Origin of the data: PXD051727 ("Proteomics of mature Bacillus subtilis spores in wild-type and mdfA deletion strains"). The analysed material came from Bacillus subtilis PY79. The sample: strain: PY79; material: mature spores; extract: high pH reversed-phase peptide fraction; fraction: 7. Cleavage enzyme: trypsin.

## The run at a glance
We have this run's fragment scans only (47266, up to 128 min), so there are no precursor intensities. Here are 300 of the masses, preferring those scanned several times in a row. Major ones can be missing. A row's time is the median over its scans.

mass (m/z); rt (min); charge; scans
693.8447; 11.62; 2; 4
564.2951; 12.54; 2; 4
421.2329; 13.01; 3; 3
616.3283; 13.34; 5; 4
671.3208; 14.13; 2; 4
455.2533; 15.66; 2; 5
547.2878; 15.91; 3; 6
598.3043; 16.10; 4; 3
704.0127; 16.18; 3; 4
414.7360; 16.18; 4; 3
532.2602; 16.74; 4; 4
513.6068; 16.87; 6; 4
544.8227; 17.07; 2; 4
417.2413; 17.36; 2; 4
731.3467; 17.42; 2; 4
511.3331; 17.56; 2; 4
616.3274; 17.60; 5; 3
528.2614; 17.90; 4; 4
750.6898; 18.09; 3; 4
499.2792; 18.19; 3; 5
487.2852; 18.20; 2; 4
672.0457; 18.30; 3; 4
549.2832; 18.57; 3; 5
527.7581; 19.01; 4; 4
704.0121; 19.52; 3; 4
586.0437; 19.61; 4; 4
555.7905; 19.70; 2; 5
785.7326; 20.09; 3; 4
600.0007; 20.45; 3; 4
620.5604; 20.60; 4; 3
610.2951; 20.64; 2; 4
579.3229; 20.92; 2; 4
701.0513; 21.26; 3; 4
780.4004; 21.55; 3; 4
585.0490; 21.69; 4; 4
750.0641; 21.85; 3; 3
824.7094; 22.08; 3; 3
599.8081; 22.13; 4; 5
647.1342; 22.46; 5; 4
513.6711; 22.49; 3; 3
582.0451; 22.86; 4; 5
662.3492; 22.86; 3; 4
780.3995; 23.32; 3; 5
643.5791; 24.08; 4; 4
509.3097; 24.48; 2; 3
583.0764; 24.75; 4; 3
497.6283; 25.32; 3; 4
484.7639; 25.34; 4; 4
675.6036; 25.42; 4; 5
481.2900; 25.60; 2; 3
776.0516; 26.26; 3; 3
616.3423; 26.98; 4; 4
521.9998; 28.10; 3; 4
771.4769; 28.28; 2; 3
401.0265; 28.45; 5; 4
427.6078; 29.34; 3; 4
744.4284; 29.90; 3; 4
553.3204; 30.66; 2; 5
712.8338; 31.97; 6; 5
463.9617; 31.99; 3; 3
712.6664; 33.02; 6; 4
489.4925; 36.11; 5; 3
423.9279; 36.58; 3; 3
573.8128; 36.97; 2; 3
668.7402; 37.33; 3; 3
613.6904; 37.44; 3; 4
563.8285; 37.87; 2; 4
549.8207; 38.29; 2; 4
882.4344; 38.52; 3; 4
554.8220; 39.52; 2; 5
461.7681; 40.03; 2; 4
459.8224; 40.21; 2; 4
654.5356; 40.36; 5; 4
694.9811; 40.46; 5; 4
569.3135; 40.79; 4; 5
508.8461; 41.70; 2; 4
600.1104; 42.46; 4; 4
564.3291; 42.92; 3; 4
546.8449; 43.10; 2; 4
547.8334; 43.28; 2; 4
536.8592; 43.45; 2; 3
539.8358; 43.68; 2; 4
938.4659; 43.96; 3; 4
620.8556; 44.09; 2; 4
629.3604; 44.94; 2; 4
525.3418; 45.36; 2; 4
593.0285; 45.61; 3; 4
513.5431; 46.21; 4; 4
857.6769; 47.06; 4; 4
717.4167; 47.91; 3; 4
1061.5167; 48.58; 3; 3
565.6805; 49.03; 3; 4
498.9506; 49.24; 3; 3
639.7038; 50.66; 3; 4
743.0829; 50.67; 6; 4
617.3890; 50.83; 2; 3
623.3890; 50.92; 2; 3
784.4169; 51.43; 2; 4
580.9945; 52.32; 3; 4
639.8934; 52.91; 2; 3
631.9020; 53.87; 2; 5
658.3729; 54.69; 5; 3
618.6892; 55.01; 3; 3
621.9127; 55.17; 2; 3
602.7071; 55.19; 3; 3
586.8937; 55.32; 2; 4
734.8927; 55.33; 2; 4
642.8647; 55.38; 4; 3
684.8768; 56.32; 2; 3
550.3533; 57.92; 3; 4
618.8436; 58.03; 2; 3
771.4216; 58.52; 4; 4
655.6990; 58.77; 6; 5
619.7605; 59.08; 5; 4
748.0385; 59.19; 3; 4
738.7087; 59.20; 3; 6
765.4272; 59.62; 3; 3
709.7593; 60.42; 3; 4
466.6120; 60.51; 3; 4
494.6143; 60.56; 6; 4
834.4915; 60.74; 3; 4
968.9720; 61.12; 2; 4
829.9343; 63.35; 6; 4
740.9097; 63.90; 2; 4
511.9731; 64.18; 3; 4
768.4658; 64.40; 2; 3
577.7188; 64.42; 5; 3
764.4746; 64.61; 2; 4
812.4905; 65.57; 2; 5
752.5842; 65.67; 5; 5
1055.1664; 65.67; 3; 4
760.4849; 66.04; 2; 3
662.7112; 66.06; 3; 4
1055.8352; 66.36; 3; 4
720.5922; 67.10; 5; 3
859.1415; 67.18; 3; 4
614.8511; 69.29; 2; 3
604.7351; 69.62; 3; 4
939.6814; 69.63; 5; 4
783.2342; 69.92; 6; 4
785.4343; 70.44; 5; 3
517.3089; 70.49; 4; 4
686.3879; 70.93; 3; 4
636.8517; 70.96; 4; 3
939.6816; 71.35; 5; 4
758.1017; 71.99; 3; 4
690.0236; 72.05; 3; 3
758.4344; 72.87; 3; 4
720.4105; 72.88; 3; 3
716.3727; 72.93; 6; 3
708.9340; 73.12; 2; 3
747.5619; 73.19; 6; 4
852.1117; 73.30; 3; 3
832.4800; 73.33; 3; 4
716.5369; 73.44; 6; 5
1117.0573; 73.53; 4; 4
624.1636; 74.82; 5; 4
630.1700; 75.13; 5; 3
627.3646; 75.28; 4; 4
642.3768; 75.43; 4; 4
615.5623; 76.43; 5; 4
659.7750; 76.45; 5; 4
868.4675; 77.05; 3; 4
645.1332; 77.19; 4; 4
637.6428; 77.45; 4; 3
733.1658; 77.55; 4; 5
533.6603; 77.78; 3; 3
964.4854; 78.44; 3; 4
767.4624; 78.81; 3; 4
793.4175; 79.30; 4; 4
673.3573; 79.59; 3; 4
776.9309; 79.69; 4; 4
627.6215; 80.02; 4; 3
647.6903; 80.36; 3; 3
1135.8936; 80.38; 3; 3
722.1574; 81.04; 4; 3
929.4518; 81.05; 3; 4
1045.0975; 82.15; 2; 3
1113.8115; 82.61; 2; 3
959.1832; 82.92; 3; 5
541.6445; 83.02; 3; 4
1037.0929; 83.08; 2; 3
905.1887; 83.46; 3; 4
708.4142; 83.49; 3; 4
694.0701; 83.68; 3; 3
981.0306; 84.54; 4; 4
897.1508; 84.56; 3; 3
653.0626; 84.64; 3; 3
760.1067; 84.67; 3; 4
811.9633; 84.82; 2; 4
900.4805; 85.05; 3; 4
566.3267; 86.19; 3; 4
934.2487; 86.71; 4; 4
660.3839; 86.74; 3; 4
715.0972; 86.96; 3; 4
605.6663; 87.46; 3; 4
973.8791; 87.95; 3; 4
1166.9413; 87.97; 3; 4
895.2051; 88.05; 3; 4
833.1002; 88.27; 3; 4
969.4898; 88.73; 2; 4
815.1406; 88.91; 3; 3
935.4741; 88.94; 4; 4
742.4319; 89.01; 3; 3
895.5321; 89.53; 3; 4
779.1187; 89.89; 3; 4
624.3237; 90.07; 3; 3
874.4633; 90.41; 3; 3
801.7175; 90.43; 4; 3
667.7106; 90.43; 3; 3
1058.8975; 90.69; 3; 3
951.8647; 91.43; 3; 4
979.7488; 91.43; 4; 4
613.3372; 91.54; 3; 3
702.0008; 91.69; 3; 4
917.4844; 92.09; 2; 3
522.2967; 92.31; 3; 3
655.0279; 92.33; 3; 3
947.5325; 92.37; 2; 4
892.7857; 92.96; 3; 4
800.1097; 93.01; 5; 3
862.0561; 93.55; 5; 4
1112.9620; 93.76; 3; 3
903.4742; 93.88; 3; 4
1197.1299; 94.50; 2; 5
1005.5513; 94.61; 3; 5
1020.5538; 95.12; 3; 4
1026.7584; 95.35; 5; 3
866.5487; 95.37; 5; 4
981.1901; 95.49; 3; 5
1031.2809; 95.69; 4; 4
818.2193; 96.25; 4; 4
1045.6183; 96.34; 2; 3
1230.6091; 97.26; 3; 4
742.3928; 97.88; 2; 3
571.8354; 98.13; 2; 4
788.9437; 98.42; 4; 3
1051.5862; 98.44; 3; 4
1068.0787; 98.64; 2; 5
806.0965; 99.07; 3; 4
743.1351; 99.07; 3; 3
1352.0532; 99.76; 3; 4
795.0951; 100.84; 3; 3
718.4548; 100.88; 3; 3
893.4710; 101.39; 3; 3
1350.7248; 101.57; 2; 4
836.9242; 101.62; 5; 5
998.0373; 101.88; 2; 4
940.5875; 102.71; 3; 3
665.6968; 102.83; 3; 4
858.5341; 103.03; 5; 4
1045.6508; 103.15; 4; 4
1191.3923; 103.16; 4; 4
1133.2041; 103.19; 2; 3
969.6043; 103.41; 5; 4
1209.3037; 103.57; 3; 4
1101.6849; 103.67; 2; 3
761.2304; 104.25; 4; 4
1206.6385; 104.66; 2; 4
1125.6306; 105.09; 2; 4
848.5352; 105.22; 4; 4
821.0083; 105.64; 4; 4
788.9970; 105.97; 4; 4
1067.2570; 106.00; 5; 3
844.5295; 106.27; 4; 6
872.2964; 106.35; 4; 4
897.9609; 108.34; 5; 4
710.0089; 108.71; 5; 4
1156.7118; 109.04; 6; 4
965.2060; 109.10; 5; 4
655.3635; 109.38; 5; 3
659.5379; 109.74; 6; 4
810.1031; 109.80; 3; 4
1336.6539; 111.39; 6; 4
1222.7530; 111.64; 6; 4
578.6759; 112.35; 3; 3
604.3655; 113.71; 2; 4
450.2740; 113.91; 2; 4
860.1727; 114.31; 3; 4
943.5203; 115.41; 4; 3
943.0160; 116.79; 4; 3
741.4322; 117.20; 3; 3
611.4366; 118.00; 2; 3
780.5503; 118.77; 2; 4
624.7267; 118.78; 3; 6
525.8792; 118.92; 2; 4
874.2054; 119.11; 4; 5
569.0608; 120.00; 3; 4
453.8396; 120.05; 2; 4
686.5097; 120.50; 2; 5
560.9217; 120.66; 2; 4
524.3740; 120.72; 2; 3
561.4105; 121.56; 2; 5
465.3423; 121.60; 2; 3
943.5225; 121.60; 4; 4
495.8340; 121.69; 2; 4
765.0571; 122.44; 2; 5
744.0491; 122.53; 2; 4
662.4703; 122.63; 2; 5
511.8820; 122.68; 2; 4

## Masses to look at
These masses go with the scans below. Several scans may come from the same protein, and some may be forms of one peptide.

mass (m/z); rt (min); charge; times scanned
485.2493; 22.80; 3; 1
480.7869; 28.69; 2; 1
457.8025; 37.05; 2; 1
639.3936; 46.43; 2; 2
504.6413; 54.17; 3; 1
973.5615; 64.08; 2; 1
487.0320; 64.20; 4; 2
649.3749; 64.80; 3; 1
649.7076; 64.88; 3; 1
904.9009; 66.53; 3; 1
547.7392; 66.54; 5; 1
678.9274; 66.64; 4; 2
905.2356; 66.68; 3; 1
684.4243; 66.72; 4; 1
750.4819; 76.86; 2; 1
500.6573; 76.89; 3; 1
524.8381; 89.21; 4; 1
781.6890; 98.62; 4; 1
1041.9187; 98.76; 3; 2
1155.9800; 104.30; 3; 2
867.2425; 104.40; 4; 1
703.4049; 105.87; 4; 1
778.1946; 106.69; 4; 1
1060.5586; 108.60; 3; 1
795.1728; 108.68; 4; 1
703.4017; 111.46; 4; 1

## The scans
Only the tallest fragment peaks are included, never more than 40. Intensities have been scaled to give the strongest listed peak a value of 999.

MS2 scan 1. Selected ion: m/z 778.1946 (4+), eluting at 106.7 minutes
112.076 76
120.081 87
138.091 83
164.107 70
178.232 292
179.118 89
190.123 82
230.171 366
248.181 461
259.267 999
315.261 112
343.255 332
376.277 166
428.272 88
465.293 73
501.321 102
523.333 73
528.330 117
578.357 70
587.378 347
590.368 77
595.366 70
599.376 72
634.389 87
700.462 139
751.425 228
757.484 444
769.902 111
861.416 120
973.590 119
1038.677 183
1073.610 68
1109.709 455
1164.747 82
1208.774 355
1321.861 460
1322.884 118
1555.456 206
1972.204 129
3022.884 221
Explained peaks:
ion	m/z
y(1)	376.277
y(5)	1038.677
y(6)	1109.709
y(7)	1208.774
y(8)	1321.861
b(1)	343.255
b(3)	587.378
b(4)	700.462
b(5)	757.484
a(1)	315.261
imm F	120.081
whole tag	230.171
Best match: (tmt)-IPFIGPMSENEDNILVATGFK(tmt)K(tmt) via the M+2 peak [good, 85%]

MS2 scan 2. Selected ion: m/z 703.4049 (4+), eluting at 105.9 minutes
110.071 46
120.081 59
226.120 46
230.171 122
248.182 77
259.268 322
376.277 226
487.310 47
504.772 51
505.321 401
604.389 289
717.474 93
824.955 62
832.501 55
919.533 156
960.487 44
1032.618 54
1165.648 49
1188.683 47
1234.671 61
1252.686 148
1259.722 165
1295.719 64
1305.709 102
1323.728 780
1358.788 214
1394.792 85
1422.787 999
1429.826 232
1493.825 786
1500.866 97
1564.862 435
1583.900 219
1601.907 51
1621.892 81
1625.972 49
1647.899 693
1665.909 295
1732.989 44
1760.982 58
Explained peaks:
ion	m/z
y(1)	376.277
y(2)	505.321
y(3)	604.389
y(4)	717.474
y(5)	832.501
y(6)	919.533
y(7)	1032.618
y(15)	1732.989
b(6)	1165.648
b(7)	1252.686
b(8)	1323.728
b(9)	1422.787
b(10)	1493.825
b(11)	1564.862
b(12)	1665.909
y(2)-H2O	487.310
b(7)-CH4SO	1188.683
b(7)-H2O	1234.671
b(8)-CH4SO	1259.722
b(8)-H2O	1305.709
b(9)-CH4SO	1358.788
b(10)-CH4SO	1429.826
b(11)-CH4SO	1500.866
b(12)-CH4SO	1601.907
b(12)-H2O	1647.899
b(13)-H2O	1760.982
a(8)	1295.719
a(9)	1394.792
whole tag	230.171
Best match: (tmt)-K(tmt)WGM(ox)TSSAVAATLLSDLVEK(tmt) [firm, 99%]

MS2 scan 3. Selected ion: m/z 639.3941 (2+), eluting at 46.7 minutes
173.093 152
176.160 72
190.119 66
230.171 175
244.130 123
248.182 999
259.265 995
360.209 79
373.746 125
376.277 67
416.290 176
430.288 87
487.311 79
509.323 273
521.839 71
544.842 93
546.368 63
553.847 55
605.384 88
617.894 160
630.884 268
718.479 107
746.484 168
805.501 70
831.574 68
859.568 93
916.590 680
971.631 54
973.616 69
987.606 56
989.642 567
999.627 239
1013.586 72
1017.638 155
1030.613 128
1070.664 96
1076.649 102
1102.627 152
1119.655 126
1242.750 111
Explained peaks:
ion	m/z
y(1)	376.277
y(3)	605.384
y(4)	718.479
y(5)	805.501
y(2)-NH3	487.311
p-NH3++	630.884
whole tag	230.171
Best match: (tmt)-GVSSLTQK(tmt) [fair, 75%]

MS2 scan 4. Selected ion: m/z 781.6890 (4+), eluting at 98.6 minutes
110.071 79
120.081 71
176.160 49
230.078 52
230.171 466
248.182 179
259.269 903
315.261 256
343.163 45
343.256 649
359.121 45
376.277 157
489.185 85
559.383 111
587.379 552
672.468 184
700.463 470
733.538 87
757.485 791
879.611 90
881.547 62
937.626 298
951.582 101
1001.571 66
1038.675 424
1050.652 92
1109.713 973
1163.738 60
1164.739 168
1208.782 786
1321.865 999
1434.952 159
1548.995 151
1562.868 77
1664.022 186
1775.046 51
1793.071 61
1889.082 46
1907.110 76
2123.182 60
Explained peaks:
ion	m/z
y(1)	376.277
y(2)	733.538
y(4)	937.626
y(5)	1038.675
y(6)	1109.713
y(7)	1208.782
y(8)	1321.865
y(9)	1434.952
y(10)	1548.995
y(11)	1664.022
y(12)	1793.071
y(13)	1907.110
y(15)	2123.182
b(1)	343.256
b(3)	587.379
b(4)	700.463
b(5)	757.485
b(7)	1001.571
y(12)-H2O	1775.046
y(13)-H2O	1889.082
a(1)	315.261
a(3)	559.383
a(4)	672.468
internal-DN	230.078
internal-DNI	343.163
internal-NED	359.121
imm F	120.081
whole tag	230.171
Best match: (tmt)-IPFIGPM(ox)SENEDNILVATGFK(tmt)K(tmt) [firm, 99%]

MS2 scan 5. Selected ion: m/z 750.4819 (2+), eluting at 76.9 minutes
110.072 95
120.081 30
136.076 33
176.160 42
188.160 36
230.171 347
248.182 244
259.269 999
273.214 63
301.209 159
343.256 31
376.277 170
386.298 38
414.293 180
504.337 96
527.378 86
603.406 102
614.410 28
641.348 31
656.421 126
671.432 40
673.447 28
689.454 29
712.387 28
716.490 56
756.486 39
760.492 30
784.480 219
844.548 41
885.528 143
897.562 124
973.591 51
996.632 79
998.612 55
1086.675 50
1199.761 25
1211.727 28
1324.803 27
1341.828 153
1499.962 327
Explained peaks:
ion	m/z
y(1)	376.277
y(2)	504.337
y(3)	603.406
y(4)	716.490
y(5)	844.548
y(6)	973.591
y(7)	1086.675
y(8)	1199.761
b(1)	301.209
b(2)	414.293
b(3)	527.378
b(4)	656.421
b(5)	784.480
b(6)	897.562
b(7)	996.632
a(1)	273.214
a(2)	386.298
a(5)	756.486
p	1499.962
whole tag	230.171
Best match: (tmt)-ALLEQIVQK(tmt) [firm, 99%]

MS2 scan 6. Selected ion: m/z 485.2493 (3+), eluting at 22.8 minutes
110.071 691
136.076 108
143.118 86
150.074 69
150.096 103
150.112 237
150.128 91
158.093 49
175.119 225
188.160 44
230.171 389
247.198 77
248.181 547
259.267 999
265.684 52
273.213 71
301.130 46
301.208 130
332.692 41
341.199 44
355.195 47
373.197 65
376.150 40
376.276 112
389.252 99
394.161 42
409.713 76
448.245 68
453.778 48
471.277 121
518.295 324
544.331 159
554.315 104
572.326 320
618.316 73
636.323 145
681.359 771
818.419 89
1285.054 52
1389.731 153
Explained peaks:
ion	m/z
y(1)	175.119
y(3)	389.252
y(4)	518.295
y(5)	681.359
y(6)	818.419
y(6)++	409.713
b(1)	301.208
b(2)	448.245
b(4)	636.323
y(1)-NH3	158.093
b(3)-CH4SO	471.277
b(4)-CH4SO	572.326
b(4)-H2O	618.316
a(1)	273.213
internal-HY	301.130
internal-YET-H2O	376.150
internal-YET	394.161
imm H	110.071
imm Y	136.076
whole tag	230.171
Best match: (tmt)-AM(ox)STHYETLR [firm, 99%]

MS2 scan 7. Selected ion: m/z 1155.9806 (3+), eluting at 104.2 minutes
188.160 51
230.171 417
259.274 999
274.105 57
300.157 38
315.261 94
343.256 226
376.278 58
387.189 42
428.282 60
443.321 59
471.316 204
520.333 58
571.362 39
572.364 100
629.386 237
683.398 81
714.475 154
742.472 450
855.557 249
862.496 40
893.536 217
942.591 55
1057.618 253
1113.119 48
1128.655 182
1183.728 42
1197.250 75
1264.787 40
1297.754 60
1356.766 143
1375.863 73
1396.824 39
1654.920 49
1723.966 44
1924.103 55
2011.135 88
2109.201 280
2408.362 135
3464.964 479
Explained peaks:
ion	m/z
y(1)	376.278
y(3)	520.333
y(4)	683.398
y(6)	893.536
y(9)	1297.754
y(10)	1396.824
y(14)++	862.496
y(16)	1924.103
y(17)	2011.135
y(19)++	1113.119
b(1)	343.256
b(2)	471.316
b(3)	572.364
b(4)	629.386
b(5)	742.472
b(6)	855.557
b(7)	942.591
b(8)	1057.618
b(9)	1128.655
b(11)	1356.766
a(1)	315.261
a(2)	443.321
a(5)	714.475
internal-SDA	274.105
internal-DAI	300.157
internal-ISDA	387.189
whole tag	230.171
Best match: (tmt)-LQTGLISDAIDVSVTGGNVVFTRPIYSGK(tmt) [firm, 99%]

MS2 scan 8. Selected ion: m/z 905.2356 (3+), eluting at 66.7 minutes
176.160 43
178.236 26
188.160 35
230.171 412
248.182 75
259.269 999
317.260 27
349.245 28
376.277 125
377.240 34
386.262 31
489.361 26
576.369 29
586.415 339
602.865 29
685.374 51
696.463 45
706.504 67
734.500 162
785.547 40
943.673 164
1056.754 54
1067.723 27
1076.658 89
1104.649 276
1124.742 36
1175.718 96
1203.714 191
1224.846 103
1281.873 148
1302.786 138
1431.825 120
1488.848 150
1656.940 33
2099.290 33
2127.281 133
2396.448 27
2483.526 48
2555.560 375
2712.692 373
Explained peaks:
ion	m/z
y(1)	376.277
y(2)	489.361
y(3)	586.415
y(4)	943.673
y(5)	1056.754
y(7)	1224.846
y(8)	1281.873
b(1)	377.240
b(2)	734.500
b(6)	1104.649
b(7)	1203.714
b(8)	1302.786
b(9)	1431.825
b(10)	1488.848
b(12)	1656.940
b(14)	2127.281
a(1)	349.245
a(2)	706.504
a(6)	1076.658
a(7)	1175.718
a(14)	2099.290
p	2712.692
whole tag	230.171
Best match: (tmt)-FK(tmt)PSGEVVEGPAIK(tmt)PLK(tmt) via the M+1 peak [firm, 99%]

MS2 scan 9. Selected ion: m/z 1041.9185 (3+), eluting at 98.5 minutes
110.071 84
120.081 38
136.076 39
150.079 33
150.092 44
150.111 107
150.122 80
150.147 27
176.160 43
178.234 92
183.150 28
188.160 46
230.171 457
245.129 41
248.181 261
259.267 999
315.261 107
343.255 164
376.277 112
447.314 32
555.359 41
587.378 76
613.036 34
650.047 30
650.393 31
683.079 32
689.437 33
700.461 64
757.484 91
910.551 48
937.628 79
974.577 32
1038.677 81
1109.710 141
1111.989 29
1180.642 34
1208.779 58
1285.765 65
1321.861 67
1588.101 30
The same neutral mass as scan 4, at another charge and at about the same time. The peaks in common include scan 4's b(4), b(5), y(1), y(4), y(5), y(6), y(7) and y(8).
Explained peaks:
ion	m/z
y(1)	376.277
y(4)	937.628
y(5)	1038.677
y(6)	1109.710
y(6)++	555.359
y(7)	1208.779
y(8)	1321.861
b(1)	343.255
b(3)	587.378
b(4)	700.461
b(5)	757.484
a(1)	315.261
imm F	120.081
whole tag	230.171
Best match: (tmt)-IPFIGPM(ox)SENEDNILVATGFK(tmt)K(tmt) [good, 90%]

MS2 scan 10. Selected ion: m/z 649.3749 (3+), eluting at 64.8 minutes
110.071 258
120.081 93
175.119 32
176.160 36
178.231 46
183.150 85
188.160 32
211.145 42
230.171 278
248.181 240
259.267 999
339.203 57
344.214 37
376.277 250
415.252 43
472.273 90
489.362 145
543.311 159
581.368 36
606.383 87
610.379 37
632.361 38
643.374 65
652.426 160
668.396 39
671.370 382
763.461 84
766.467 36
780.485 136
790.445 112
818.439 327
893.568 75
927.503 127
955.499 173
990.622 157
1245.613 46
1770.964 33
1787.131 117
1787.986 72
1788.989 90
Explained peaks:
ion	m/z
y(1)	376.277
y(2)	489.362
y(3)	652.426
y(4)	780.485
y(5)	893.568
y(6)	990.622
b(1)	344.214
b(2)	472.273
b(3)	543.311
b(4)	671.370
b(5)	818.439
b(6)	955.499
y(4)-NH3	763.461
a(4)	643.374
a(5)	790.445
a(6)	927.503
internal-PL-CO	183.150
internal-PL	211.145
internal-PLQ	339.203
imm H	110.071
imm F	120.081
whole tag	230.171
Best match: (tmt)-NQAQFHPLQYLK(tmt) via the M+1 peak [firm, 99%]

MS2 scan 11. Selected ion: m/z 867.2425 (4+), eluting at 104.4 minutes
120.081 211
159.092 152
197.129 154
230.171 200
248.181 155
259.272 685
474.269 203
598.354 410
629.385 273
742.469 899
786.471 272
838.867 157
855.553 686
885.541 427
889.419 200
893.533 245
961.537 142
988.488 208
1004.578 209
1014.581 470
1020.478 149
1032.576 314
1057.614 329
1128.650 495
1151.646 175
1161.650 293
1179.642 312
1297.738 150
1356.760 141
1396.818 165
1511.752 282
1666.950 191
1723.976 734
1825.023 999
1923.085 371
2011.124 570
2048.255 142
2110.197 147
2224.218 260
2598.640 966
The same neutral mass as scan 7, in a different charge state and at about the same time. Shared peaks include that scan's b(5), b(6), b(8), b(9), b(11), y(6), y(10) and y(17).
Explained peaks:
ion	m/z
y(6)	893.533
y(10)	1396.818
y(13)	1666.950
y(14)	1723.976
y(15)	1825.023
y(17)	2011.124
y(18)	2110.197
b(4)	629.385
b(5)	742.469
b(6)	855.553
b(8)	1057.614
b(9)	1128.650
b(11)	1356.760
imm F	120.081
whole tag	230.171
Best match: (tmt)-LQTGLISDAIDVSVTGGNVVFTRPIYSGK(tmt) [good, 90%]

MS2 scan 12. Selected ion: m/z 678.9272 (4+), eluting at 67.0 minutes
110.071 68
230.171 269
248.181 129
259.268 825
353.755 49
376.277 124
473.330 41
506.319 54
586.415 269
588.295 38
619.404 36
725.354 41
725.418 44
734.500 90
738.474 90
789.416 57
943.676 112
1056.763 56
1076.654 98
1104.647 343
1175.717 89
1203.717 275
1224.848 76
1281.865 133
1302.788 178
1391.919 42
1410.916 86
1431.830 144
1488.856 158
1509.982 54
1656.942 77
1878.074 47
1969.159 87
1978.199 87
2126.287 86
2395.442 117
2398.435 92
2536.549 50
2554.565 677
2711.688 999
Explained peaks:
ion	m/z
y(1)	376.277
y(3)	586.415
y(4)	943.676
y(5)	1056.763
y(7)	1224.848
y(8)	1281.865
y(9)	1410.916
y(10)	1509.982
b(2)	734.500
b(6)	1104.647
b(7)	1203.717
b(8)	1302.788
b(9)	1431.830
b(10)	1488.856
b(12)	1656.942
a(6)	1076.654
a(7)	1175.717
whole tag	230.171
Best match: (tmt)-FK(tmt)PSGEVVEGPAIK(tmt)PLK(tmt) [firm, 99%]

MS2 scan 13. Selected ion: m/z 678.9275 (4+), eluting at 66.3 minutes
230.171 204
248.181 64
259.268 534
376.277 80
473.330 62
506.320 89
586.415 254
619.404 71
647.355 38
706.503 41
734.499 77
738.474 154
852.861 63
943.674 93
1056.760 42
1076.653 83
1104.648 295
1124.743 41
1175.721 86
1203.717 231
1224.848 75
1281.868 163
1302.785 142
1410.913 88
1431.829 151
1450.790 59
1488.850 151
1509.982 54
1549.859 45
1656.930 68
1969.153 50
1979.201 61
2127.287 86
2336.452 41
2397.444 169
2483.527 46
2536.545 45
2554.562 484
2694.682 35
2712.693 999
The same precursor as scan 12. Recurring here: that scan's y(1), y(3), y(4), y(5), y(7), y(8), y(9) and y(10).
Explained peaks:
ion	m/z
y(1)	376.277
y(3)	586.415
y(4)	943.674
y(5)	1056.760
y(7)	1224.848
y(8)	1281.868
y(9)	1410.913
y(10)	1509.982
y(15)	1979.201
y(16)	2336.452
b(2)	734.499
b(6)	1104.648
b(7)	1203.717
b(8)	1302.785
b(9)	1431.829
b(10)	1488.850
b(12)	1656.930
b(14)	2127.287
a(2)	706.503
a(6)	1076.653
a(7)	1175.721
p	2712.693
whole tag	230.171
Best match: (tmt)-FK(tmt)PSGEVVEGPAIK(tmt)PLK(tmt) [firm, 99%]

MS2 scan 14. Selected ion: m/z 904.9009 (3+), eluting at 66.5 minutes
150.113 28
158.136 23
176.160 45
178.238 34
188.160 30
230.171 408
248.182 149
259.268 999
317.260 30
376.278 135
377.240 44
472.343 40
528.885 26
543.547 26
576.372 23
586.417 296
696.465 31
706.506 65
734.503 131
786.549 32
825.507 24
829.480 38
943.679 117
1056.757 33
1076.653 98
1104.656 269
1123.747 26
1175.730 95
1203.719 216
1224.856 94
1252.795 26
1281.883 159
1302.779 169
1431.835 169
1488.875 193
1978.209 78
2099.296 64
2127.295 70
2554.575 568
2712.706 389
Same neutral mass as scan 13, at another charge and at about the same time. Shared peaks include that scan's b(9), b(14), y(1), y(3), y(4), y(5), y(7) and y(8).
Explained peaks:
ion	m/z
y(1)	376.278
y(3)	586.417
y(4)	943.679
y(4)++	472.343
y(5)	1056.757
y(5)++	528.885
y(7)	1224.856
y(8)	1281.883
b(1)	377.240
b(2)	734.503
b(6)	1104.656
b(7)	1203.719
b(8)	1302.779
b(9)	1431.835
b(14)	2127.295
a(2)	706.506
a(6)	1076.653
a(7)	1175.730
a(14)	2099.296
p	2712.706
whole tag	230.171
Best match: (tmt)-FK(tmt)PSGEVVEGPAIK(tmt)PLK(tmt) [firm, 99%]

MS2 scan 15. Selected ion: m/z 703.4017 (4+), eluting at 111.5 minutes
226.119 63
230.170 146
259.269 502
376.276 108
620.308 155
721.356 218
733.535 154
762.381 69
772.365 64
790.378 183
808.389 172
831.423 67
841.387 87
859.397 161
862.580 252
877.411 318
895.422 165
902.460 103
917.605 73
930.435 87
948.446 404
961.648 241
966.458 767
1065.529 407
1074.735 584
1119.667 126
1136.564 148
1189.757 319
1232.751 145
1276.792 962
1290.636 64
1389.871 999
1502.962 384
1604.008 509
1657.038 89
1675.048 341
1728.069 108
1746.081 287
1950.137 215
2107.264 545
Explained peaks:
ion	m/z
y(1)	376.276
y(2)	733.535
y(3)	862.580
y(4)	961.648
y(5)	1074.735
y(6)	1189.757
y(7)	1276.792
y(8)	1389.871
y(9)	1502.962
y(10)	1604.008
y(11)	1675.048
y(12)	1746.081
b(3)	620.308
b(4)	721.356
b(5)	808.389
b(6)	895.422
b(7)	966.458
b(8)	1065.529
b(9)	1136.564
y(11)-H2O	1657.038
y(12)-H2O	1728.069
b(5)-H2O	790.378
b(6)-CH4SO	831.423
b(6)-H2O	877.411
b(7)-CH4SO	902.460
b(7)-H2O	948.446
b(11)-H2O	1290.636
whole tag	230.170
Best match: (tmt)-WGM(ox)TSSAVAATLLSDLVEK(tmt)K(tmt) [firm, 99%]

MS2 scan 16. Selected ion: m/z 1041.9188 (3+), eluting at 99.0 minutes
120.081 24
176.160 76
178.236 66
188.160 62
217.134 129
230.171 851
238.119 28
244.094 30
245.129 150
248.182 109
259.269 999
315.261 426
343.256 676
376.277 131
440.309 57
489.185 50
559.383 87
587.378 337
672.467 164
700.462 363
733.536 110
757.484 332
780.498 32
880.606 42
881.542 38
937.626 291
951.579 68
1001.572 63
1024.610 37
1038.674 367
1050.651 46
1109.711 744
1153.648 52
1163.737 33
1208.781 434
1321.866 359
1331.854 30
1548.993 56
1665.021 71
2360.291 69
The same precursor as scan 9. Recurring here: that scan's b(4), b(5), y(1), y(4), y(5), y(6), y(7) and y(8).
Explained peaks:
ion	m/z
y(1)	376.277
y(2)	733.536
y(3)	880.606
y(4)	937.626
y(5)	1038.674
y(6)	1109.711
y(7)	1208.781
y(8)	1321.866
y(10)	1548.993
b(1)	343.256
b(2)	440.309
b(3)	587.378
b(4)	700.462
b(5)	757.484
b(7)	1001.572
y(18)-CH4SO	2360.291
b(8)-CH4SO	1024.610
b(9)-CH4SO	1153.648
a(1)	315.261
a(3)	559.383
a(4)	672.467
internal-PF-CO	217.134
internal-EN	244.094
internal-PF	245.129
imm F	120.081
whole tag	230.171
Best match: (tmt)-IPFIGPM(ox)SENEDNILVATGFK(tmt)K(tmt) [firm, 99%]

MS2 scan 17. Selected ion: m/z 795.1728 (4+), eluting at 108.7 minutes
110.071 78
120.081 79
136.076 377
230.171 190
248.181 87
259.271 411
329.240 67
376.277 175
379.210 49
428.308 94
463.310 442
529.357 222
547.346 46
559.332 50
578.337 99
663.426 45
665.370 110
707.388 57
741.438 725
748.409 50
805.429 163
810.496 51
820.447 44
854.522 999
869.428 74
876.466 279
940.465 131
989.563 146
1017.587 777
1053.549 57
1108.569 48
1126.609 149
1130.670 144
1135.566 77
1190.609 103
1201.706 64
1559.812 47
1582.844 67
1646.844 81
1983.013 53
Explained peaks:
ion	m/z
y(1)	376.277
y(2)	463.310
y(3)	578.337
y(4)	665.370
y(6)	869.428
y(7)	940.465
y(8)	1053.549
y(9)	1190.609
y(13)	1559.812
y(14)	1646.844
b(1)	329.240
b(2)	428.308
b(3)	529.357
b(5)	741.438
b(6)	854.522
b(7)	1017.587
b(8)	1130.670
b(9)	1201.706
y(5)-CH4SO	748.409
y(6)-CH4SO	805.429
y(7)-CH4SO	876.466
y(9)-CH4SO	1126.609
y(14)-CH4SO	1582.844
internal-IQH	379.210
imm H	110.071
imm Y	136.076
whole tag	230.171
Best match: (tmt)-VVTPDLYIAC(cam)GISGAIQHLAGM(ox)SN(deam)SK(tmt) [firm, 99%]

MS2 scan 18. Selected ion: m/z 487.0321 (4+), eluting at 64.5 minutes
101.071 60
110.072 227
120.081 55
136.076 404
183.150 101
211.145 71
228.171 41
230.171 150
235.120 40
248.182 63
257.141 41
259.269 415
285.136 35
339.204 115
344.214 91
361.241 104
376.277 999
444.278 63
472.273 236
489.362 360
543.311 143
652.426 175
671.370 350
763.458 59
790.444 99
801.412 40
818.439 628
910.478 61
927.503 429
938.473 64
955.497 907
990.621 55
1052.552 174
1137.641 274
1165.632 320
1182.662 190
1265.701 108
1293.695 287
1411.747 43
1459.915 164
Explained peaks:
ion	m/z
y(1)	376.277
y(2)	489.362
y(3)	652.426
y(6)	990.621
b(1)	344.214
b(2)	472.273
b(3)	543.311
b(4)	671.370
b(5)	818.439
b(6)	955.497
b(7)	1052.552
b(8)	1165.632
b(9)	1293.695
y(4)-NH3	763.458
b(5)-NH3	801.412
b(6)-NH3	938.473
a(2)	444.278
a(5)	790.444
a(6)	927.503
a(8)	1137.641
a(9)	1265.701
internal-PL-CO	183.150
internal-PL	211.145
internal-HP	235.120
internal-FH-CO	257.141
internal-FH	285.136
internal-PLQ	339.204
imm Q	101.071
imm H	110.072
imm F	120.081
imm Y	136.076
whole tag	230.171
Best match: (tmt)-NQAQFHPLQYLK(tmt) [firm, 99%]

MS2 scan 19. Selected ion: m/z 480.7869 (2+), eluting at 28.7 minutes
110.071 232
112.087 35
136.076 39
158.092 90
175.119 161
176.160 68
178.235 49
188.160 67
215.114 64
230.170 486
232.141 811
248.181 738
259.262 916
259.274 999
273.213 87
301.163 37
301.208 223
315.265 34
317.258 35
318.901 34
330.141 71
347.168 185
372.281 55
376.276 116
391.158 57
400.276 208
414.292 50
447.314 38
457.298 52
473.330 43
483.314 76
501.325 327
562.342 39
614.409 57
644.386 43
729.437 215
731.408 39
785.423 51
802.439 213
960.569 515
Explained peaks:
ion	m/z
y(1)	175.119
y(2)	232.141
y(3)	347.168
b(1)	301.208
b(2)	400.276
b(3)	501.325
b(4)	614.409
b(5)	729.437
y(1)-NH3	158.092
y(2)-NH3	215.114
y(3)-NH3	330.141
b(3)-H2O	483.314
a(1)	273.213
a(2)	372.281
a(3)	473.330
p	960.569
imm R-NH3	112.087
whole tag	230.170
Best match: (tmt)-AVTIN(deam)GR [firm, 99%]

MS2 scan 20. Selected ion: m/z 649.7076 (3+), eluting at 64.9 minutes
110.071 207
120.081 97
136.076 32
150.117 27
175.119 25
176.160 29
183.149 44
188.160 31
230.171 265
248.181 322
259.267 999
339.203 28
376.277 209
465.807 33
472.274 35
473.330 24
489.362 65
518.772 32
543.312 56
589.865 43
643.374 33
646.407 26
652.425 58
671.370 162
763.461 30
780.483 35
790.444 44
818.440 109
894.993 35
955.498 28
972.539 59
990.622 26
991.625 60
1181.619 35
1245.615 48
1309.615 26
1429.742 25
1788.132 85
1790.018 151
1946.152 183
Explained peaks:
ion	m/z
y(1)	376.277
y(2)	489.362
y(3)	652.425
y(4)	780.483
y(6)	990.622
b(2)	472.274
b(3)	543.312
b(4)	671.370
b(5)	818.440
b(6)	955.498
y(4)-NH3	763.461
a(4)	643.374
a(5)	790.444
internal-PLQ	339.203
imm H	110.071
imm F	120.081
imm Y	136.076
whole tag	230.171
y(6) isotope	991.625
Best match: (tmt)-NQAQFHPLQYLK(tmt) via the M+2 peak [firm, 99%]

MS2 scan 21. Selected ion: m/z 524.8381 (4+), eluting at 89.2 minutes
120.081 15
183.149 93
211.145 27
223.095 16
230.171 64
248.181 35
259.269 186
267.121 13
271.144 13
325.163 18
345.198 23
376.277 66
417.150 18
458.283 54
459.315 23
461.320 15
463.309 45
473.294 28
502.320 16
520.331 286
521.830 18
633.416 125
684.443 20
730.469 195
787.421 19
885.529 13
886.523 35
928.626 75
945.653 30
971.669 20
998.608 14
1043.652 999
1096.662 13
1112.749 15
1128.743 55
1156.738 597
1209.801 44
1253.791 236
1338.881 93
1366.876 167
Explained peaks:
ion	m/z
y(1)	376.277
y(2)	463.309
y(3)	520.331
y(4)	633.416
y(5)	730.469
b(1)	345.198
b(2)	458.283
b(4)	928.626
b(5)	1043.652
b(6)	1156.738
b(7)	1253.791
b(8)	1366.876
y(3)-H2O	502.320
a(6)	1128.743
a(8)	1338.881
internal-LP-CO	183.149
internal-LP	211.145
internal-K(tmt)D	473.294
whole tag	230.171
Best match: (tmt)-DLIK(tmt)DLPIPLGSK(tmt) [firm, 99%]

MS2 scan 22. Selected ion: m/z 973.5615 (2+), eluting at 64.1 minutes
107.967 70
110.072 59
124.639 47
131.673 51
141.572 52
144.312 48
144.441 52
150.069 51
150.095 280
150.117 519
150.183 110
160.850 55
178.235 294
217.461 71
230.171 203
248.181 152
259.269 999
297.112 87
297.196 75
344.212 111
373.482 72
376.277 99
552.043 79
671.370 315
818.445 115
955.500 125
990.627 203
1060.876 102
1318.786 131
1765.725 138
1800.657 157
Explained peaks:
ion	m/z
y(1)	376.277
y(6)	990.627
b(1)	344.212
b(4)	671.370
b(5)	818.445
b(6)	955.500
imm H	110.072
whole tag	230.171
Best match: (tmt)-NQAQFHPLQYLK(tmt) via the M+1 peak [fair, 80%]

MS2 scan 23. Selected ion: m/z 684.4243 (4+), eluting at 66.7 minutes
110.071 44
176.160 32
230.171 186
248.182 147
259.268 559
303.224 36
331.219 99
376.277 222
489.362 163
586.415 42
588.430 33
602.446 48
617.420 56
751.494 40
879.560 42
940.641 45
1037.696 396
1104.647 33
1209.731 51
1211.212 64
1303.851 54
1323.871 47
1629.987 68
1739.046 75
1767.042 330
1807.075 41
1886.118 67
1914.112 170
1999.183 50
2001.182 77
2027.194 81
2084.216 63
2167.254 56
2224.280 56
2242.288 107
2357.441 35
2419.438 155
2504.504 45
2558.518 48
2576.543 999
Explained peaks:
ion	m/z
y(1)	376.277
y(2)	489.362
y(3)	586.415
y(15)	2001.182
b(6)	1104.647
y(14)-H2O	1886.118
whole tag	230.171
Best match: (tmt)-FK(tmt)PSGEVVEGPAIK(tmt)PLK(tmt) with a sodium ion in place of a proton (+21.982 Da); the site is not settled [tentative, 40%]

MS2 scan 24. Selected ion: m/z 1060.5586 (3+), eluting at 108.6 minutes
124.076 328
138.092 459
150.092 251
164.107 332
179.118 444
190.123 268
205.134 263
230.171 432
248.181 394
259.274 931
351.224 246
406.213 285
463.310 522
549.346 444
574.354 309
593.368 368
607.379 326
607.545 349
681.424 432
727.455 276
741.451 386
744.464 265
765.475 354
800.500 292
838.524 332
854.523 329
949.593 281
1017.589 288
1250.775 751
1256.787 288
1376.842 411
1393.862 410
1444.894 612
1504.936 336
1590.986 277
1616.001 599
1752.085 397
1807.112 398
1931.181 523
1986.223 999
Explained peaks:
ion	m/z
y(2)	463.310
b(6)	854.523
b(7)	1017.589
whole tag	230.171
Best match: (tmt)-VVTPDLYIAC(cam)GISGAIQHLAGM(ox)SN(deam)SK(tmt) via the M+2 peak [speculative, 30%]

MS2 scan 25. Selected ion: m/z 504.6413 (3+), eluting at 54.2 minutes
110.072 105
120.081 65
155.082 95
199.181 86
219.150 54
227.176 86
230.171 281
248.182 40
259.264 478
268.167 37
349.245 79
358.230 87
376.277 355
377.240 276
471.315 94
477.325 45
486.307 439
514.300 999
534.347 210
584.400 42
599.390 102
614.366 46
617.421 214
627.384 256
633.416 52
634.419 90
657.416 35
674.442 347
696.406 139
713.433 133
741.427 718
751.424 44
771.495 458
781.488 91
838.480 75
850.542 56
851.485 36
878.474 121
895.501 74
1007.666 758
Explained peaks:
ion	m/z
y(1)	376.277
y(3)	617.421
y(4)	674.442
y(5)	771.495
b(1)	377.240
b(2)	514.300
b(3)	627.384
b(4)	741.427
b(5)	838.480
b(6)	895.501
y(4)-NH3	657.416
b(6)-NH3	878.474
a(1)	349.245
a(2)	486.307
a(3)	599.390
a(4)	713.433
internal-PG	155.082
internal-PGL	268.167
imm H	110.072
imm F	120.081
whole tag	230.171
Best match: (tmt)-FHLNPGLQK(tmt) [firm, 99%]

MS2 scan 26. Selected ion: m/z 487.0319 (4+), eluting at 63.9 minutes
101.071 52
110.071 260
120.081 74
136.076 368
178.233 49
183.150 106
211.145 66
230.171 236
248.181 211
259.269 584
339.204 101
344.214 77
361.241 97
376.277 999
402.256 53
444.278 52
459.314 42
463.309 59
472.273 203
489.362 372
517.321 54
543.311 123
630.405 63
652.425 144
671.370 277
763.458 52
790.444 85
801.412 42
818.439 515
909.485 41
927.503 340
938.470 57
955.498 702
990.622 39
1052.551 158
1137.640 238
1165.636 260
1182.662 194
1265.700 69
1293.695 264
Same precursor as scan 18. Shared peaks include scan 18's b(6), b(7), b(8), b(9), y(1), y(2), y(3) and y(6).
Explained peaks:
ion	m/z
y(1)	376.277
y(2)	489.362
y(3)	652.425
y(6)	990.622
b(1)	344.214
b(2)	472.273
b(3)	543.311
b(4)	671.370
b(5)	818.439
b(6)	955.498
b(7)	1052.551
b(8)	1165.636
b(9)	1293.695
y(4)-NH3	763.458
b(5)-NH3	801.412
b(6)-NH3	938.470
a(2)	444.278
a(5)	790.444
a(6)	927.503
a(8)	1137.640
a(9)	1265.700
internal-PL-CO	183.150
internal-PL	211.145
internal-PLQ	339.204
imm Q	101.071
imm H	110.071
imm F	120.081
imm Y	136.076
whole tag	230.171
Best match: (tmt)-NQAQFHPLQYLK(tmt) [firm, 99%]

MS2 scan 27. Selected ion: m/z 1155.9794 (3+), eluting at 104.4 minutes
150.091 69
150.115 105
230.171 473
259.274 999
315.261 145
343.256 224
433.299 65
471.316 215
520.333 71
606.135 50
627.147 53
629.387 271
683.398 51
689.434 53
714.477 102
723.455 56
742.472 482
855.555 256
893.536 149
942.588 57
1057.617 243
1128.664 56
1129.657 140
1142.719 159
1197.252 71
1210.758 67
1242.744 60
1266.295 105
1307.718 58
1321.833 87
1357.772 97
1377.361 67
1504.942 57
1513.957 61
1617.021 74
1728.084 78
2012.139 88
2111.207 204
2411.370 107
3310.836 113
Same precursor as scan 7 and at about the same time. Recurring here: that scan's b(5), b(6), b(7), b(8), b(9), y(3), y(4) and y(6).
Explained peaks:
ion	m/z
y(2)	433.299
y(3)	520.333
y(4)	683.398
y(6)	893.536
b(1)	343.256
b(2)	471.316
b(4)	629.387
b(5)	742.472
b(6)	855.555
b(7)	942.588
b(8)	1057.617
b(9)	1128.664
a(1)	315.261
a(5)	714.477
whole tag	230.171
Best match: (tmt)-LQTGLISDAIDVSVTGGNVVFTRPIYSGK(tmt) [good, 90%]

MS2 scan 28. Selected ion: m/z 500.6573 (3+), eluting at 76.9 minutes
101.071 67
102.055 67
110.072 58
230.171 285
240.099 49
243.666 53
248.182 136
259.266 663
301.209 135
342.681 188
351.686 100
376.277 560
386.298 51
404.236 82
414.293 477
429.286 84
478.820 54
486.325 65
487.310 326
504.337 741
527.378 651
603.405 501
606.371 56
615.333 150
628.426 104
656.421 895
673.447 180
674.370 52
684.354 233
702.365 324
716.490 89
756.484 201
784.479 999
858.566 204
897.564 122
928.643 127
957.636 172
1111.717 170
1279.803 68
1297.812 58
Same neutral mass as scan 5, in a different charge state and at about the same time. Recurring here: that scan's b(3), b(4), b(5), b(6), y(1), y(2), y(3) and y(4).
Explained peaks:
ion	m/z
y(1)	376.277
y(2)	504.337
y(3)	603.405
y(4)	716.490
b(1)	301.209
b(2)	414.293
b(3)	527.378
b(4)	656.421
b(5)	784.479
b(6)	897.564
y(2)-H2O	486.325
y(2)-NH3	487.310
a(2)	386.298
a(4)	628.426
a(5)	756.484
imm Q	101.071
imm E	102.055
whole tag	230.171
Best match: (tmt)-ALLEQIVQK(tmt) [firm, 99%]

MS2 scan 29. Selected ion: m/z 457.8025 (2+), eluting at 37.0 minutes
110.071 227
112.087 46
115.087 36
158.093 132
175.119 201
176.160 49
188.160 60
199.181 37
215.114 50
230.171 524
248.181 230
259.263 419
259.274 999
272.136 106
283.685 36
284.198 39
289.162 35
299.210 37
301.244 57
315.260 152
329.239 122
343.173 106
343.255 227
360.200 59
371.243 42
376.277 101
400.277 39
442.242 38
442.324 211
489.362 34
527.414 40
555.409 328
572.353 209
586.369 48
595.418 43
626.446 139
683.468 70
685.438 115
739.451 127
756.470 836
Explained peaks:
ion	m/z
y(1)	175.119
y(3)	289.162
y(4)	360.200
y(6)	572.353
b(1)	343.255
b(3)	555.409
b(4)	626.446
b(5)	683.468
y(1)-NH3	158.093
y(2)-NH3	215.114
y(3)-NH3	272.136
y(4)-NH3	343.173
y(5)-NH3	442.242
a(1)	315.260
a(3)	527.414
internal-IVA	284.198
imm R-NH3	112.087
whole tag	230.171
Best match: (tmt)-IIVAGGR [good, 95%]

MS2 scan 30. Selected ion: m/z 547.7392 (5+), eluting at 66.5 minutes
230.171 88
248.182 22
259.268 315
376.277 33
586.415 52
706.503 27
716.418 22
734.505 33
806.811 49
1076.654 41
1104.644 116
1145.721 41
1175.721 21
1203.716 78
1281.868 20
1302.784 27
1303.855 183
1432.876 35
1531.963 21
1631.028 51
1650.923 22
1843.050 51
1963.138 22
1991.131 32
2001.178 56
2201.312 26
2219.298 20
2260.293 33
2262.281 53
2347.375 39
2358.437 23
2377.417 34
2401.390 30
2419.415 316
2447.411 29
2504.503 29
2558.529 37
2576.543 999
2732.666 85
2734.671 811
Explained peaks:
ion	m/z
y(1)	376.277
y(3)	586.415
y(8)	1281.868
y(10)	1531.963
y(11)	1631.028
y(15)	2001.178
y(16)	2358.437
b(6)	1104.644
b(7)	1203.716
b(8)	1302.784
a(2)	706.503
a(6)	1076.654
a(7)	1175.721
p	2734.671
whole tag	230.171
Best match: (tmt)-FK(tmt)PSGEVVEGPAIK(tmt)PLK(tmt) with a sodium ion in place of a proton (+21.982 Da); the site is not settled [tentative, 40%]

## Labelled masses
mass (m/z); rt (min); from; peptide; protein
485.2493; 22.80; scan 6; (tmt)-AM(ox)STHYETLR; yhfW
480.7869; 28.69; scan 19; (tmt)-AVTIN(deam)GR; yhfW
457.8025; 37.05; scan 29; (tmt)-IIVAGGR; etfA
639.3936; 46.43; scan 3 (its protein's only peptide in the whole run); (tmt)-GVSSLTQK(tmt) (uncertain); Phage protein (A0AAP1E177), if the peptide is right (rests on one peptide)
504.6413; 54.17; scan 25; (tmt)-FHLNPGLQK(tmt); yhfW
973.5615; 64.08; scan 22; (tmt)-NQAQFHPLQYLK(tmt) via the M+1 peak (uncertain); yhfW, if the peptide is right
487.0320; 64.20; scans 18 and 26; (tmt)-NQAQFHPLQYLK(tmt); yhfW
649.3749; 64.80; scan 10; (tmt)-NQAQFHPLQYLK(tmt) via the M+1 peak; yhfW
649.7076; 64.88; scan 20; (tmt)-NQAQFHPLQYLK(tmt) via the M+2 peak; yhfW
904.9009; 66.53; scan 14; (tmt)-FK(tmt)PSGEVVEGPAIK(tmt)PLK(tmt); yhfW
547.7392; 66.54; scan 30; (tmt)-FK(tmt)PSGEVVEGPAIK(tmt)PLK(tmt) with a sodium ion in place of a proton (+21.982 Da); the site is not settled (only a guess); yhfW, if the peptide is right
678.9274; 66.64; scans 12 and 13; (tmt)-FK(tmt)PSGEVVEGPAIK(tmt)PLK(tmt); yhfW
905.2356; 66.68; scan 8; (tmt)-FK(tmt)PSGEVVEGPAIK(tmt)PLK(tmt) via the M+1 peak; yhfW
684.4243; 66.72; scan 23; (tmt)-FK(tmt)PSGEVVEGPAIK(tmt)PLK(tmt) and a sodium ion in place of a proton (+21.982 Da), position not fixed by the fragments (only a guess); yhfW, if the peptide is right
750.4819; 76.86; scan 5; (tmt)-ALLEQIVQK(tmt); yhfW
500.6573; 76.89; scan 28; (tmt)-ALLEQIVQK(tmt); yhfW
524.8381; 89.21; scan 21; (tmt)-DLIK(tmt)DLPIPLGSK(tmt); yhfW
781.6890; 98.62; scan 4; (tmt)-IPFIGPM(ox)SENEDNILVATGFK(tmt)K(tmt); yhfW
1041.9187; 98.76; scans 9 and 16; (tmt)-IPFIGPM(ox)SENEDNILVATGFK(tmt)K(tmt); yhfW
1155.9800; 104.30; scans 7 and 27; (tmt)-LQTGLISDAIDVSVTGGNVVFTRPIYSGK(tmt); etfA
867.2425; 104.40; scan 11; (tmt)-LQTGLISDAIDVSVTGGNVVFTRPIYSGK(tmt); etfA
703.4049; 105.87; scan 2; (tmt)-K(tmt)WGM(ox)TSSAVAATLLSDLVEK(tmt); yhfW
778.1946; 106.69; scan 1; (tmt)-IPFIGPMSENEDNILVATGFK(tmt)K(tmt) via the M+2 peak; yhfW
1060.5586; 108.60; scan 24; (tmt)-VVTPDLYIAC(cam)GISGAIQHLAGM(ox)SN(deam)SK(tmt) via the M+2 peak (only a guess); etfA, if the peptide is right
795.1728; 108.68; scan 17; (tmt)-VVTPDLYIAC(cam)GISGAIQHLAGM(ox)SN(deam)SK(tmt); etfA
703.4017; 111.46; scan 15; (tmt)-WGM(ox)TSSAVAATLLSDLVEK(tmt)K(tmt); yhfW

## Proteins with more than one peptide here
- Scans 1, 2, 4, 5, 6, 8, 9, 10, 12, 13, 14, 15, 16, 18, 19, 20, 21, 25, 26 and 28: 10 peptides of Putative Rieske 2Fe-2S iron-sulfur protein YhfW (yhfW, O07622). These scans cover residues 158-170, 177-197, 306-315, 342-383, 396-404, 438-444 and 488-504 of its 509 residues. Scans 22, 23 and 30 may belong here too.
- Scans 7, 11, 17, 27 and 29: 3 peptides of Electron transfer flavoprotein subunit alpha (etfA, P94551). These scans cover residues 111-139, 205-211 and 257-282 of its 325 residues. Scan 24 may belong here too.